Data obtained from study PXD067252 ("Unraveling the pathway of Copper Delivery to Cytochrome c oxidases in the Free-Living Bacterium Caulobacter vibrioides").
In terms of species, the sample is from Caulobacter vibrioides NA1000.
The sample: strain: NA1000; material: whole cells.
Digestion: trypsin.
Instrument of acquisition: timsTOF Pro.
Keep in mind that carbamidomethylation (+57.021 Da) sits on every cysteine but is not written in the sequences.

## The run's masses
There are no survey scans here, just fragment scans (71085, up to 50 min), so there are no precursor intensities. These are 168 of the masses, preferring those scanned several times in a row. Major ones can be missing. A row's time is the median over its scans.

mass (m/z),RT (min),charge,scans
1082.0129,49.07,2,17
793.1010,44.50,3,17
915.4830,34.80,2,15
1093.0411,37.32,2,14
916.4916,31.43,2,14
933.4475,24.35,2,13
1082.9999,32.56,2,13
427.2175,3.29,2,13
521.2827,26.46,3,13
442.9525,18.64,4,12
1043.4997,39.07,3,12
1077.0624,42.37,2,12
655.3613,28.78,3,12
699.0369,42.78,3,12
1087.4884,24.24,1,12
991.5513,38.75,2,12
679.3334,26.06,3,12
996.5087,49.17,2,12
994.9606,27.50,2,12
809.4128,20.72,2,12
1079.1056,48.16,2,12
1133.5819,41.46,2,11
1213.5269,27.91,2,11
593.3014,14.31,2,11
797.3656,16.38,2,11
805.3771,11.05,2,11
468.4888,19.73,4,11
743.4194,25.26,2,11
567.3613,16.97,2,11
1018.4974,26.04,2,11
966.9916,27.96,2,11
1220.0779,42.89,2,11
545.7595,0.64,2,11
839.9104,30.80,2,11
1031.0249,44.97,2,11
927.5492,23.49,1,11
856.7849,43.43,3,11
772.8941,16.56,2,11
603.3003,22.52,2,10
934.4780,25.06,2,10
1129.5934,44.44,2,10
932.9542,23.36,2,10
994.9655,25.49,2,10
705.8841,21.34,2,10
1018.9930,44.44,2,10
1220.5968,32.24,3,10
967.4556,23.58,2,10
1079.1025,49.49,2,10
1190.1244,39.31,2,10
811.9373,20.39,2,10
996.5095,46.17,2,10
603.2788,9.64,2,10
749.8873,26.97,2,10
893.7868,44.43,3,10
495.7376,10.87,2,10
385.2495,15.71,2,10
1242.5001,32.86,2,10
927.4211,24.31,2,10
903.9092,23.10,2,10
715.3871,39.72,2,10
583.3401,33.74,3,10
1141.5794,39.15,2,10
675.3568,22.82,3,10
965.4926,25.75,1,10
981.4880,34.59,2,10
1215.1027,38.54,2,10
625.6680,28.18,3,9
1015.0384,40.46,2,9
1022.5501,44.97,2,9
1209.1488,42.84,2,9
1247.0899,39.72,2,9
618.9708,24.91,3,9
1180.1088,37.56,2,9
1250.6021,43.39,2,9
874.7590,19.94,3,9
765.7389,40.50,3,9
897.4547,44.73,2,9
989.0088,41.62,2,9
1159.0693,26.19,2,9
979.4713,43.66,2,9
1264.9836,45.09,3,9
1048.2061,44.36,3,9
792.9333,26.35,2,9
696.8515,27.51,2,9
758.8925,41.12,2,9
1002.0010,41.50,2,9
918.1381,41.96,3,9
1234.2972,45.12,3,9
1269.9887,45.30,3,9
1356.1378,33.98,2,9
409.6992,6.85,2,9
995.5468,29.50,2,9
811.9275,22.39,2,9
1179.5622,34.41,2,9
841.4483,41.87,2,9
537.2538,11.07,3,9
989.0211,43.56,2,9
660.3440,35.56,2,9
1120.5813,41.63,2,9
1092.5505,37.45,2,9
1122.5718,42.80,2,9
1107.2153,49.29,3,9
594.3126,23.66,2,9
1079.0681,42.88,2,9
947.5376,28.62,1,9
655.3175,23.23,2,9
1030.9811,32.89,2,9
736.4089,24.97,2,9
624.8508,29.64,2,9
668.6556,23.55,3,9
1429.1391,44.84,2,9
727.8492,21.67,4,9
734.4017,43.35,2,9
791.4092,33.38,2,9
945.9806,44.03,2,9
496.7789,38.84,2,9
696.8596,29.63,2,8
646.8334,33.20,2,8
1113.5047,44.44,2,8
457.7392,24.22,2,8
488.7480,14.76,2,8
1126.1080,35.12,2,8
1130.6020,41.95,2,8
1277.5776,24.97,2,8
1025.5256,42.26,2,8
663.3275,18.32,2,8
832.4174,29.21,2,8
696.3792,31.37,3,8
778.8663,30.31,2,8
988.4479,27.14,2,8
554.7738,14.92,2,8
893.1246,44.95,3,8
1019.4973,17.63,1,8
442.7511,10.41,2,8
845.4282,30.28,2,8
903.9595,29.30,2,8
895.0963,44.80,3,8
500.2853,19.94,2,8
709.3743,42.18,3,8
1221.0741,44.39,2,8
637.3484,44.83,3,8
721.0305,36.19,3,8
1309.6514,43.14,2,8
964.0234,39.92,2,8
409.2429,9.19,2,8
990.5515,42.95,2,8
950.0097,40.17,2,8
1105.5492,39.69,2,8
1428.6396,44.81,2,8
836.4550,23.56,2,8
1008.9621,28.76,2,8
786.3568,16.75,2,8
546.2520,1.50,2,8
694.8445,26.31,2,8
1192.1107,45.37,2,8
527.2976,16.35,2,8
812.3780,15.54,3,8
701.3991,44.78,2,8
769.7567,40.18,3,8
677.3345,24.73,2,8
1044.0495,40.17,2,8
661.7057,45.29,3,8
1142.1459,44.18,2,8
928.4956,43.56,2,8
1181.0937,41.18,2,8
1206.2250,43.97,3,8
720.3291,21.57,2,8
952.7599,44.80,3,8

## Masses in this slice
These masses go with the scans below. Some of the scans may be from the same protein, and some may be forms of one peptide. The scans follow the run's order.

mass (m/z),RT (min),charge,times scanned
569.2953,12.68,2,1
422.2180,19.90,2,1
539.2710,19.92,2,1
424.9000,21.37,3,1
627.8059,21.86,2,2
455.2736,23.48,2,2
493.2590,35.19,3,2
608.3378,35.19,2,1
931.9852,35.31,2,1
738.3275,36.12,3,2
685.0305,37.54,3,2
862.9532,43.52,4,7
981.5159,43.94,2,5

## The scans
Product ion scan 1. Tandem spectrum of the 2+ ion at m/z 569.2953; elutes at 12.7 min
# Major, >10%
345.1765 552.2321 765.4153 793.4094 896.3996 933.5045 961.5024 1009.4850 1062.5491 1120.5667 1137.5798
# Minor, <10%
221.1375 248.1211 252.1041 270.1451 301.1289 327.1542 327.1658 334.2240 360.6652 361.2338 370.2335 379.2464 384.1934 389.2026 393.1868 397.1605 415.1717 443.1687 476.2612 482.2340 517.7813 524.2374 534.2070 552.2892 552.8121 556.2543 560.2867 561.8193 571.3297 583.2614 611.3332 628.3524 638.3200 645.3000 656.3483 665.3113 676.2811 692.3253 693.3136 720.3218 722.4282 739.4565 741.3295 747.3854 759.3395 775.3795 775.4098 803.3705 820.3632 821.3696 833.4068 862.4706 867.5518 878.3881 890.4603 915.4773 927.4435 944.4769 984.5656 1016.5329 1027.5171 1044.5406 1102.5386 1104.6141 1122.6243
Rank 1: KIHNYHPATG
Confidence: secure, 99%
Interpreted peaks: [(1137.5798, "parent"), (793.4094, "b6"), (896.3996, "y8"), (961.5024, "b8"), (345.1765, "y4"), (552.2321, "HNYH internal"), (933.5045, "a8"), (765.4153, "a6"), (1009.4850, "y9"), (1062.5491, "b9"), (327.1658, "y4-H2O"), (415.1717, "HNY internal"), (1044.5406, "b9-H2O"), (759.3395, "y7"), (890.4603, "b7"), (878.3881, "y8-H2O"), (560.2867, "parent-H2O(2+)"), (645.3000, "y6"), (482.2340, "y5"), (656.3483, "b5"), (379.2464, "b3"), (944.4769, "b8-NH3"), (270.1451, "PAT internal"), (361.2338, "b3-H2O"), (862.4706, "a7"), (741.3295, "y7-H2O"), (476.2612, "b4-NH3"), (775.4098, "b6-H2O"), (628.3524, "a5"), (301.1289, "YH internal"), (248.1211, "y3")]

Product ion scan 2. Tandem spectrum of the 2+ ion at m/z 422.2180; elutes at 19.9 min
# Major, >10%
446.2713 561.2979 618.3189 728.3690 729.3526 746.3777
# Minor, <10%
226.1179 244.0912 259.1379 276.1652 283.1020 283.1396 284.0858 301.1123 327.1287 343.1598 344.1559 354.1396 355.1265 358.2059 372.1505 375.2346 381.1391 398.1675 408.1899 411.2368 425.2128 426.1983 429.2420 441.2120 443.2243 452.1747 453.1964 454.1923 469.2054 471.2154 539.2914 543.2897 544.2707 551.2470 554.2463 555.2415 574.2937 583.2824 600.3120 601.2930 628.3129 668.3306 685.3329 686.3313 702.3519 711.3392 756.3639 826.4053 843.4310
Rank 1: PQGDAVTR
Confidence: secure, 99%
Interpreted peaks: [(618.3189, "y6"), (746.3777, "y7"), (446.2713, "y4"), (729.3526, "y7-NH3"), (728.3690, "y7-H2O"), (561.2979, "y5"), (843.4310, "parent"), (375.2346, "y3"), (276.1652, "y2"), (259.1379, "y2-NH3"), (372.1505, "QGDA internal"), (601.2930, "y6-NH3"), (244.0912, "GDA internal"), (226.1179, "b2"), (398.1675, "b4"), (358.2059, "y3-NH3"), (544.2707, "y5-NH3"), (301.1123, "QGD internal"), (600.3120, "y6-H2O"), (381.1391, "b4-NH3"), (429.2420, "y4-NH3"), (543.2897, "y5-H2O"), (469.2054, "b5"), (343.1598, "GDAV internal"), (551.2470, "b6-NH3"), (452.1747, "b5-NH3"), (283.1396, "b3")]

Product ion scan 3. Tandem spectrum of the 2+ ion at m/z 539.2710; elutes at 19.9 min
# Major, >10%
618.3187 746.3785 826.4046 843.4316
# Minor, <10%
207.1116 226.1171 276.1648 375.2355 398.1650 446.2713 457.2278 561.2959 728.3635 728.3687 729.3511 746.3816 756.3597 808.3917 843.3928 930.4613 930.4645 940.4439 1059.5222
Compared with scan 2, the neutral mass is about 234.11 Da heavier. Recurring here: scan 2's y2, y3, y4, y5, y6 and y7.
Rank 1: FSPQGDAVTR
Confidence: secure, 99%
Interpreted peaks: [(843.4316, "y8"), (618.3187, "y6"), (746.3785, "y7"), (826.4046, "y8-NH3"), (446.2713, "y4"), (729.3511, "y7-NH3"), (930.4645, "y9"), (561.2959, "y5"), (375.2355, "y3"), (728.3687, "y7-H2O"), (276.1648, "y2"), (226.1171, "PQ internal"), (398.1650, "PQGD internal"), (207.1116, "a2"), (457.2278, "y9-NH3(2+)")]

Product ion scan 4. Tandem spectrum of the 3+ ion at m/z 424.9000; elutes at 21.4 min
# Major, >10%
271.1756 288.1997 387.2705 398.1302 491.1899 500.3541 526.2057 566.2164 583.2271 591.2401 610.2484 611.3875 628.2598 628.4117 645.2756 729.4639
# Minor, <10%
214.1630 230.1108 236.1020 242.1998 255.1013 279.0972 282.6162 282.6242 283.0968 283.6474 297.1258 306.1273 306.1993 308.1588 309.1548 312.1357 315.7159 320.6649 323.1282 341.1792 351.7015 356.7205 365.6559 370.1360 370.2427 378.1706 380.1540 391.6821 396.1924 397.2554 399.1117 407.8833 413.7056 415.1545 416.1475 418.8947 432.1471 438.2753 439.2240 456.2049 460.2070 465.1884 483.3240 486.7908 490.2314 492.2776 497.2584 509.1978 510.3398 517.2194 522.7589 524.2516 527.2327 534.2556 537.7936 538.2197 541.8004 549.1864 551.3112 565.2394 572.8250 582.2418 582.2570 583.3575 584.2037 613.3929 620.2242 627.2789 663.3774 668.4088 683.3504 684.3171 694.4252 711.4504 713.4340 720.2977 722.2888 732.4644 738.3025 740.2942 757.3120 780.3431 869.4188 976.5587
Rank 1: QGDDKTQIVIR
Confidence: secure, 99%
Interpreted peaks: [(387.2705, "y3"), (500.3541, "y4"), (729.4639, "y6"), (398.1302, "b4-H2O"), (645.2756, "b6"), (611.3875, "y5-NH3"), (628.2598, "b6-NH3"), (628.4117, "y5"), (288.1997, "y2"), (271.1756, "y2-NH3"), (399.1117, "b4-NH3"), (378.1706, "b7-H2O(2+)"), (572.8250, "y10(2+)"), (418.8947, "parent-H2O(3+)"), (356.7205, "y6-NH3(2+)"), (486.7908, "y8(2+)"), (627.2789, "b6-H2O"), (416.1475, "b4"), (306.1993, "y5-NH3(2+)"), (711.4504, "y6-H2O"), (483.3240, "y4-NH3"), (230.1108, "TQ internal"), (370.2427, "y3-NH3")]

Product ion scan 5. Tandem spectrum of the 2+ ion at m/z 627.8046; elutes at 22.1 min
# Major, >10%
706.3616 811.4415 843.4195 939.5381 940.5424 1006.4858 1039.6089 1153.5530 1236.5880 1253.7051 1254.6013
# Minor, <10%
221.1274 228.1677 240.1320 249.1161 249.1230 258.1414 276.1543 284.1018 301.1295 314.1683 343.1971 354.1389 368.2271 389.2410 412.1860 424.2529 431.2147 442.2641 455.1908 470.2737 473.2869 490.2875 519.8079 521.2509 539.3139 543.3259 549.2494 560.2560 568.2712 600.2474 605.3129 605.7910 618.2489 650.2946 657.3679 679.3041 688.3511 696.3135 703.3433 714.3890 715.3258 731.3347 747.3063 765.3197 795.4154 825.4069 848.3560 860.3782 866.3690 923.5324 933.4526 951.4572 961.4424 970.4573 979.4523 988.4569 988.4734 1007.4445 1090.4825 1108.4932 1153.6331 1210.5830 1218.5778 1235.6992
Rank 1: TFYHTDTLEK
Confidence: secure, 99%
Interpreted peaks: [(1254.6013, "parent"), (1006.4858, "y8"), (843.4195, "y7"), (706.3616, "y6"), (1153.5530, "y9"), (221.1274, "a2"), (988.4734, "y8-H2O"), (825.4069, "y7-H2O"), (490.2875, "y4"), (549.2494, "b4"), (866.3690, "b7"), (765.3197, "b6"), (1108.4932, "b9"), (961.4424, "b8-H2O"), (521.2509, "a4"), (249.1230, "b2"), (979.4523, "b8"), (848.3560, "b7-H2O"), (258.1414, "y2-H2O"), (276.1543, "y2"), (650.2946, "b5"), (605.3129, "y5"), (568.2712, "y9-H2O(2+)"), (688.3511, "y6-H2O"), (455.1908, "HTDT internal"), (1090.4825, "b9-H2O"), (389.2410, "y3"), (354.1389, "HTD internal"), (412.1860, "b3"), (747.3063, "b6-H2O"), (951.4572, "a8"), (431.2147, "TDTL internal")]
Further peaks fit a co-eluting peptide: VDVKPGNASPLR (2+), giving b3 314.1683, b4 442.2641, y5 543.3259, y6 657.3679, y7 714.3890, y8 811.4415, y9 939.5381, y11 1153.6331

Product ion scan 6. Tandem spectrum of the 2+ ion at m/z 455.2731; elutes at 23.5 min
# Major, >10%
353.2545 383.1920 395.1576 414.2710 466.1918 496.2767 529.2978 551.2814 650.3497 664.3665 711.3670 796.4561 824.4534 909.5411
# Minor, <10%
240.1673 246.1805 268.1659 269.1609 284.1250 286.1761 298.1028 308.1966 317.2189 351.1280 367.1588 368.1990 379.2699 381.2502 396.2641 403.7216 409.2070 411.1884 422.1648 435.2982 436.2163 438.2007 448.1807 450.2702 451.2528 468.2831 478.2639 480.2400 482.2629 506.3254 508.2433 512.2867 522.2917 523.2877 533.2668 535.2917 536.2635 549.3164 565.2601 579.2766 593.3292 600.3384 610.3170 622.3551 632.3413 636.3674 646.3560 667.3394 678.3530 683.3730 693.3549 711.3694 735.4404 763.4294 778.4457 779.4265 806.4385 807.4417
Rank 1: unassigned

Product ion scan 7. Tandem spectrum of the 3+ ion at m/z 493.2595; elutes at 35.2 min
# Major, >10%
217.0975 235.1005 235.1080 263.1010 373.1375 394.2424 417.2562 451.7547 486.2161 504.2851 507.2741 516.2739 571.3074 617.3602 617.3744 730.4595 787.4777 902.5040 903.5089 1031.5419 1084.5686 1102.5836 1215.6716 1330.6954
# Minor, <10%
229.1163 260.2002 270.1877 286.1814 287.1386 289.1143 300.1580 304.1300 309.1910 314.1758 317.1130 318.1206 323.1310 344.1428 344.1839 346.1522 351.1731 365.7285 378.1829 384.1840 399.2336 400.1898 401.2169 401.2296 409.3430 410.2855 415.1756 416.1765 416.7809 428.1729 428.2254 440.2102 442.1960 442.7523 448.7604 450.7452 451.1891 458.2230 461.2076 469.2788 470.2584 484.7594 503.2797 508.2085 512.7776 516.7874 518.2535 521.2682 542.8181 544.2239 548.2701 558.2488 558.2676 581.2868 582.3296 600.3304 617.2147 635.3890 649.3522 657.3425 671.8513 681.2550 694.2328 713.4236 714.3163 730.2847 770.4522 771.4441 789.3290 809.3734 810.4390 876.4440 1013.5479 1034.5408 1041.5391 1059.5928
Rank 1: FDLAEDGLLSNKR
Confidence: secure, 99%
Interpreted peaks: [(504.2851, "y4"), (1102.5836, "y10"), (617.3744, "y5"), (1215.6716, "y11"), (787.4777, "y7"), (451.7547, "y8(2+)"), (1031.5419, "y9"), (1330.6954, "y12"), (507.2741, "y9-H2O(2+)"), (516.2739, "y9(2+)"), (263.1010, "b2"), (1084.5686, "y10-H2O"), (730.4595, "y6"), (394.2424, "y7(2+)"), (373.1375, "AEDG internal"), (235.1080, "a2"), (902.5040, "y8"), (417.2562, "y3"), (229.1163, "DL internal"), (770.4522, "y7-NH3"), (1013.5479, "y9-H2O"), (309.1910, "y5(2+)"), (365.7285, "y6(2+)"), (442.7523, "y8-H2O(2+)"), (713.4236, "y6-NH3"), (657.3425, "y12-NH3(2+)"), (558.2488, "b5-H2O")]

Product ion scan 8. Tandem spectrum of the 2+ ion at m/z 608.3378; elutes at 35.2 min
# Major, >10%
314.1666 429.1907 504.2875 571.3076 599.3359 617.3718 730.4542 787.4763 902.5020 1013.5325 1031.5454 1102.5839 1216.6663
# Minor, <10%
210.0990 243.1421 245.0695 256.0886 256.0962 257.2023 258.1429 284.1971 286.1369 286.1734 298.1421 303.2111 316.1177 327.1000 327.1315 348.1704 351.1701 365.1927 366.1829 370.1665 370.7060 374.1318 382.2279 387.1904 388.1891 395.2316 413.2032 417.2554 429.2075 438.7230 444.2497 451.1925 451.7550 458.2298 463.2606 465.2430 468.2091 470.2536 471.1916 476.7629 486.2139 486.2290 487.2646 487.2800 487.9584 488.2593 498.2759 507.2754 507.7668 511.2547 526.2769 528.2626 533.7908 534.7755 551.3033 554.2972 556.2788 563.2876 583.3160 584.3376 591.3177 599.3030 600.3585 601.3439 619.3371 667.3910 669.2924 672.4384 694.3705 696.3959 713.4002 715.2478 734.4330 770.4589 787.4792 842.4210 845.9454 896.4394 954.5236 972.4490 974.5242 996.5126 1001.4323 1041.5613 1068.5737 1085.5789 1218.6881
Compared with scan 7, the neutral mass is about 262.10 Da lighter. Recurring here: scan 7's y4, y5, y6, y7, y8, y8(2+), y9 and y10.
Rank 1: LAEDGLLSNKR
Confidence: secure, 99%
Interpreted peaks: [(1031.5454, "y9"), (617.3718, "y5"), (1102.5839, "y10"), (504.2875, "y4"), (902.5020, "y8"), (571.3076, "a6"), (730.4542, "y6"), (599.3359, "parent-H2O(2+)"), (314.1666, "b3"), (1013.5325, "y9-H2O"), (417.2554, "y3"), (787.4792, "y7"), (451.7550, "y8(2+)"), (599.3030, "b6"), (507.2754, "y9-H2O(2+)"), (770.4589, "y7-NH3"), (507.7668, "y9-NH3(2+)"), (486.2139, "b5"), (286.1369, "DGL internal"), (468.2091, "b5-H2O"), (487.2646, "y4-NH3"), (286.1734, "a3"), (243.1421, "NK internal"), (1041.5613, "b10"), (303.2111, "y2"), (896.4394, "b9-NH3"), (694.3705, "b7-H2O"), (284.1971, "GLL internal")]

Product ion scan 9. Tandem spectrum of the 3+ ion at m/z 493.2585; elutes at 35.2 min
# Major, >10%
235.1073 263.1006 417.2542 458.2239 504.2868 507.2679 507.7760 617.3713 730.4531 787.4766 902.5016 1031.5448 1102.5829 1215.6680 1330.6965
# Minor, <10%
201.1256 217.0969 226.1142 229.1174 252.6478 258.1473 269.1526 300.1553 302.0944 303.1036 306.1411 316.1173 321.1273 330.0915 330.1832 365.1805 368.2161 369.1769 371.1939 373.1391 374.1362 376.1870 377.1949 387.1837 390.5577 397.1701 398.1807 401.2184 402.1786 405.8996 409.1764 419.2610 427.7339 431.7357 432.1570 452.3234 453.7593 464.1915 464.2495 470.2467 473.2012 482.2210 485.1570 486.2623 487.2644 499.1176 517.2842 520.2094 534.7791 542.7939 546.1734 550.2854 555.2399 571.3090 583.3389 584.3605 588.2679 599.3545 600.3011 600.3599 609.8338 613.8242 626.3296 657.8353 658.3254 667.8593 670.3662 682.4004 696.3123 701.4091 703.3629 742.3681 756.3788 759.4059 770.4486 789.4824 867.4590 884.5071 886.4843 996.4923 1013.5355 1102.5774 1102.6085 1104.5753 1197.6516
The same precursor as scan 7 and at about the same time. Shared peaks include that scan's y5, y6, y7, y8, y9, y10, y11 and y12.
Rank 1: FDLAEDGLLSNKR
Confidence: secure, 99%
Interpreted peaks: [(1102.5829, "y10"), (504.2868, "y4"), (617.3713, "y5"), (902.5016, "y8"), (787.4766, "y7"), (1031.5448, "y9"), (1215.6680, "y11"), (730.4531, "y6"), (263.1006, "b2"), (1330.6965, "y12"), (235.1073, "a2"), (507.2679, "y9-H2O(2+)"), (417.2542, "y3"), (1197.6516, "y11-H2O"), (252.6478, "y4(2+)"), (542.7939, "y10-H2O(2+)"), (1013.5355, "y9-H2O"), (599.3545, "y5-H2O"), (376.1870, "b3"), (770.4486, "y7-NH3"), (229.1174, "DL internal"), (300.1553, "DLA internal")]

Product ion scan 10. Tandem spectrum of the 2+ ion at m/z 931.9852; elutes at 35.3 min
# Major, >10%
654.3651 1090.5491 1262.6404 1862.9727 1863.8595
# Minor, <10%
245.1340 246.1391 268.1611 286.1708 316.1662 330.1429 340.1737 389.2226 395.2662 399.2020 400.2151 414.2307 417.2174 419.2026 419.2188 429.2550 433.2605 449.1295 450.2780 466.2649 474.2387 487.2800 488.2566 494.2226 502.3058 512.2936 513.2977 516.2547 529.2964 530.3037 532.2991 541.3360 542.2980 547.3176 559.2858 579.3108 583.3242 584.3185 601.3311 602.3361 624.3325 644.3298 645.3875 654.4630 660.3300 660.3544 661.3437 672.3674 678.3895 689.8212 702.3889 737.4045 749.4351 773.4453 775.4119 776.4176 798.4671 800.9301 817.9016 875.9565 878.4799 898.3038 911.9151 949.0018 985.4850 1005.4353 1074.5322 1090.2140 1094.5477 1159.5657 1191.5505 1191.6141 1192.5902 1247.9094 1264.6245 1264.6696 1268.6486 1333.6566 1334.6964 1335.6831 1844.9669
Rank 1: IMATLAATPDEAVEFKR
Confidence: secure, 99%
Interpreted peaks: [(1862.9727, "parent"), (1090.5491, "y9"), (1262.6404, "y11"), (654.3651, "b7-H2O"), (672.3674, "b7"), (530.3037, "b5"), (1333.6566, "y12"), (502.3058, "a5"), (800.9301, "y15-H2O(2+)"), (488.2566, "y8-H2O(2+)"), (1191.6141, "y10"), (601.3311, "b6"), (417.2174, "b4"), (512.2936, "b5-H2O"), (450.2780, "y3"), (583.3242, "b6-H2O"), (985.4850, "b10"), (399.2020, "b4-H2O"), (316.1662, "b3"), (749.4351, "y6"), (389.2226, "a4"), (245.1340, "b2"), (678.3895, "y5"), (878.4799, "y7"), (433.2605, "y3-NH3")]

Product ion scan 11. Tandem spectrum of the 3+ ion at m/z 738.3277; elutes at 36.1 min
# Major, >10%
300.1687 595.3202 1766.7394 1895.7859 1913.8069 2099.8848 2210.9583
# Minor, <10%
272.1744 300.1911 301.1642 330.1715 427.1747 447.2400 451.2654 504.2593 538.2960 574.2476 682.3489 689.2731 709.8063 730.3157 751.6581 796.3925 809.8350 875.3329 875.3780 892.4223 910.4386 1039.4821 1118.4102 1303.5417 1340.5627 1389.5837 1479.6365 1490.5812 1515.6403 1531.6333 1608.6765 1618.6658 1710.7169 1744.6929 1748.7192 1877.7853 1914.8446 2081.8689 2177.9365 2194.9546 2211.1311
Rank 1: LWFGTMHDGEENNSGSLYR
Confidence: secure, 99%
Interpreted peaks: [(1913.8069, "y17"), (1766.7394, "y16"), (300.1687, "b2"), (2099.8848, "y18"), (1895.7859, "y17-H2O"), (595.3202, "y5"), (272.1744, "a2"), (682.3489, "y6"), (1748.7192, "y16-H2O"), (2081.8689, "y18-H2O"), (796.3925, "y7"), (1618.6658, "b14"), (447.2400, "b3"), (910.4386, "y8"), (451.2654, "y3"), (730.3157, "y13-H2O(2+)"), (538.2960, "y4"), (1303.5417, "b11"), (1608.6765, "y14"), (809.8350, "b14(2+)"), (1531.6333, "b13"), (1039.4821, "y9"), (1340.5627, "y12"), (504.2593, "b4"), (892.4223, "y8-H2O"), (1744.6929, "b16-H2O"), (427.1747, "GTMH internal")]

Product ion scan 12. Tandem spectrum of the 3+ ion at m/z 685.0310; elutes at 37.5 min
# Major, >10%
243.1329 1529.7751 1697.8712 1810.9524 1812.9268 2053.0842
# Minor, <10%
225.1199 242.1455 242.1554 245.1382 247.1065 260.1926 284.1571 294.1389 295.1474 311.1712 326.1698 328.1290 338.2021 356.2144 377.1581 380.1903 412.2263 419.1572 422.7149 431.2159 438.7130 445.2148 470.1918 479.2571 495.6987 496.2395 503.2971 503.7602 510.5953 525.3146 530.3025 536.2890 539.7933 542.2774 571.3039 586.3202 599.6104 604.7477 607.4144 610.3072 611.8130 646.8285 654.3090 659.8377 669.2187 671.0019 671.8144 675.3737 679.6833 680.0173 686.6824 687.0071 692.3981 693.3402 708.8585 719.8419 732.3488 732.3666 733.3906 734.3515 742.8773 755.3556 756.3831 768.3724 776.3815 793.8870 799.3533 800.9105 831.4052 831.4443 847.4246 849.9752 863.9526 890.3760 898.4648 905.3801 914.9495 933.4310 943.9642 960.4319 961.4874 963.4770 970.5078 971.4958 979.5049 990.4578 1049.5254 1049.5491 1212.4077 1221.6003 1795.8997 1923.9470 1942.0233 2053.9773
Rank 1: IELPAPNVTKPCFGGPDLK
Confidence: secure, 99%
Interpreted peaks: [(1697.8712, "y16"), (1810.9524, "y17"), (1529.7751, "y14"), (2053.0842, "parent"), (243.1329, "b2"), (356.2144, "b3"), (479.2571, "PAPNV internal"), (380.1903, "PAPN internal"), (970.5078, "y18(2+)"), (990.4578, "y9"), (831.4052, "b16-NH3(2+)"), (586.3202, "y6"), (225.1199, "b2-H2O"), (610.3072, "y11(2+)"), (260.1926, "y2"), (800.9105, "y15(2+)"), (311.1712, "PNV internal"), (326.1698, "PDL internal"), (733.3906, "y7"), (961.4874, "y18-H2O(2+)"), (338.2021, "b3-H2O"), (756.3831, "y14-H2O(2+)"), (659.8377, "y12(2+)")]

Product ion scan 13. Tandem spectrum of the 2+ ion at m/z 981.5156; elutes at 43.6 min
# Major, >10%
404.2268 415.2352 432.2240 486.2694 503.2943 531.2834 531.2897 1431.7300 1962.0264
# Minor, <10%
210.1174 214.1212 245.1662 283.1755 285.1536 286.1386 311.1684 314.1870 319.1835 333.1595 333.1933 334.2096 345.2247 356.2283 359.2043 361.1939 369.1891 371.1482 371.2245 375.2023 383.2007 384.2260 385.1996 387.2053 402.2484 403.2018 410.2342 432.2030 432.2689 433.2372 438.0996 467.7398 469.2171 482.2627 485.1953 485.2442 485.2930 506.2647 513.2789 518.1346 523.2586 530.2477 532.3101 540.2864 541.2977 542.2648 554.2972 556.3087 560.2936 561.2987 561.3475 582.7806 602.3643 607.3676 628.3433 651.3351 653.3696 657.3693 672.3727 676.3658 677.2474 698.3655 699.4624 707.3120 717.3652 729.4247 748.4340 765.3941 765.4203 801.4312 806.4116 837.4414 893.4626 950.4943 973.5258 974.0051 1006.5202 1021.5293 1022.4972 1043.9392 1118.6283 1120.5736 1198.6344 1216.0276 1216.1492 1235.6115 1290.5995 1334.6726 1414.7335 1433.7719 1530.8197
Rank 1: GGVFAVPVDVAGQPQHEVR
Confidence: secure, 99%
Interpreted peaks: [(1962.0264, "parent"), (1431.7300, "y13"), (432.2240, "b5"), (531.2897, "b6"), (503.2943, "a6"), (404.2268, "a5"), (415.2352, "FAVP internal"), (1530.8197, "y14"), (1120.5736, "y10"), (765.3941, "y6"), (801.4312, "y15(2+)"), (950.4943, "y8"), (333.1933, "a4"), (375.2023, "GVFA internal"), (893.4626, "y7"), (1021.5293, "y9"), (482.2627, "PVDVA internal"), (1235.6115, "y11"), (540.2864, "y4"), (523.2586, "y4-NH3"), (513.2789, "b6-H2O"), (286.1386, "DVA internal"), (361.1939, "b4"), (214.1212, "b3"), (1334.6726, "y12"), (1414.7335, "y13-NH3"), (628.3433, "b7")]

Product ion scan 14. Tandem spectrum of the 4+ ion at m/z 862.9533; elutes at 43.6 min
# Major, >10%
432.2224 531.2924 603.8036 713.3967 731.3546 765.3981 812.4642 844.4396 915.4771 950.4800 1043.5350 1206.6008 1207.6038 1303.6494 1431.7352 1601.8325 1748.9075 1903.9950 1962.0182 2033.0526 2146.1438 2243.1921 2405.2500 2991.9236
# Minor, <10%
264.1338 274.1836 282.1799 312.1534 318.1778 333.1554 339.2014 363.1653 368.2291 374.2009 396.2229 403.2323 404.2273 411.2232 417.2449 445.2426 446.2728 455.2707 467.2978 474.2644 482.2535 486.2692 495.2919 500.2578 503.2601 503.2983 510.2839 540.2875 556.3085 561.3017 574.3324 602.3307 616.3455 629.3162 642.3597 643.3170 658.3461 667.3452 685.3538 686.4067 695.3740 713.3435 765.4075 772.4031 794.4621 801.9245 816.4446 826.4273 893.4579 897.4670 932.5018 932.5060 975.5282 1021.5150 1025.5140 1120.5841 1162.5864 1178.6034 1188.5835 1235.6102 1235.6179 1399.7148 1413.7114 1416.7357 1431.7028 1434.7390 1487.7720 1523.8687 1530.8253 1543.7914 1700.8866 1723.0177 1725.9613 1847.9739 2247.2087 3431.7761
Relative to scan 13, this peptide measures about 1486.77 Da heavier. Shared peaks include scan 13's y4, y6, y7, y8, y9, y10, y11 and y13. Moved by the same mass: scan 13's b3 to 1700.8866 (b17 here).
Rank 1: KGLSDETLAQYPLAGGVFAVPVDVAGQPQHEVR
Confidence: secure, 99%
Interpreted peaks: [(2243.1921, "y22"), (1431.7352, "y13"), (1043.5350, "b10"), (1962.0182, "y19"), (2033.0526, "y20"), (765.3981, "y6"), (915.4771, "b9"), (1748.9075, "y16"), (844.4396, "b8"), (731.3546, "b7"), (1303.6494, "b12"), (1206.6008, "b11"), (603.8036, "b11(2+)"), (950.4800, "y8"), (2146.1438, "y21"), (495.2919, "PLAGGV internal"), (1021.5150, "y9"), (1416.7357, "b13"), (374.2009, "y10(3+)"), (282.1799, "b3-NH3"), (312.1534, "PVD internal"), (1188.5835, "b11-H2O"), (826.4273, "b8-H2O"), (411.2232, "VPVD internal"), (1487.7720, "b14"), (1178.6034, "a11"), (540.2875, "y4"), (713.3435, "b7-H2O"), (396.2229, "PLAGG internal"), (893.4579, "y7"), (1235.6102, "y11"), (1700.8866, "b17"), (1120.5841, "y10"), (445.2426, "YPLA internal"), (339.2014, "PLAG internal"), (1399.7148, "b13-NH3"), (368.2291, "b4-H2O"), (363.1653, "AQY internal"), (1413.7114, "y13-H2O"), (816.4446, "a8"), (897.4670, "b9-H2O"), (274.1836, "y2"), (403.2323, "y3")]

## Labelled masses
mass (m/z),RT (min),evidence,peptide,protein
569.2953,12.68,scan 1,KIHNYHPATG,xylC
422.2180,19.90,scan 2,PQGDAVTR,xylC
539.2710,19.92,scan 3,FSPQGDAVTR,xylC
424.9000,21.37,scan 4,QGDDKTQIVIR,YjgP/YjgQ family membrane permease (A0A0H3C7C4)
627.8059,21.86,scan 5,TFYHTDTLEK,xylC
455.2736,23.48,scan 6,no label,-
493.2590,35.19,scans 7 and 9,FDLAEDGLLSNKR,xylC
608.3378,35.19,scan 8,LAEDGLLSNKR,xylC
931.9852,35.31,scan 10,IMATLAATPDEAVEFKR,MarR/EmrR family transcriptional regulator (A0A0H3C5Y3)
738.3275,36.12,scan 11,LWFGTMHDGEENNSGSLYR,xylC
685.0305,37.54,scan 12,IELPAPNVTKPCFGGPDLK,xylC
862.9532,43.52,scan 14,KGLSDETLAQYPLAGGVFAVPVDVAGQPQHEVR,xylC
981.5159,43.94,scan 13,GGVFAVPVDVAGQPQHEVR,xylC

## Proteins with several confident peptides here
- Scans 1, 2, 3, 5, 7, 8, 9, 11, 12, 13 and 14: 10 peptides of D-xylonolactone lactonase (xylC, Q9A9Z1). These scans cover residues 35-44, 110-128, 155-164, 169-181, 218-246 and 255-287 of its 289 residues.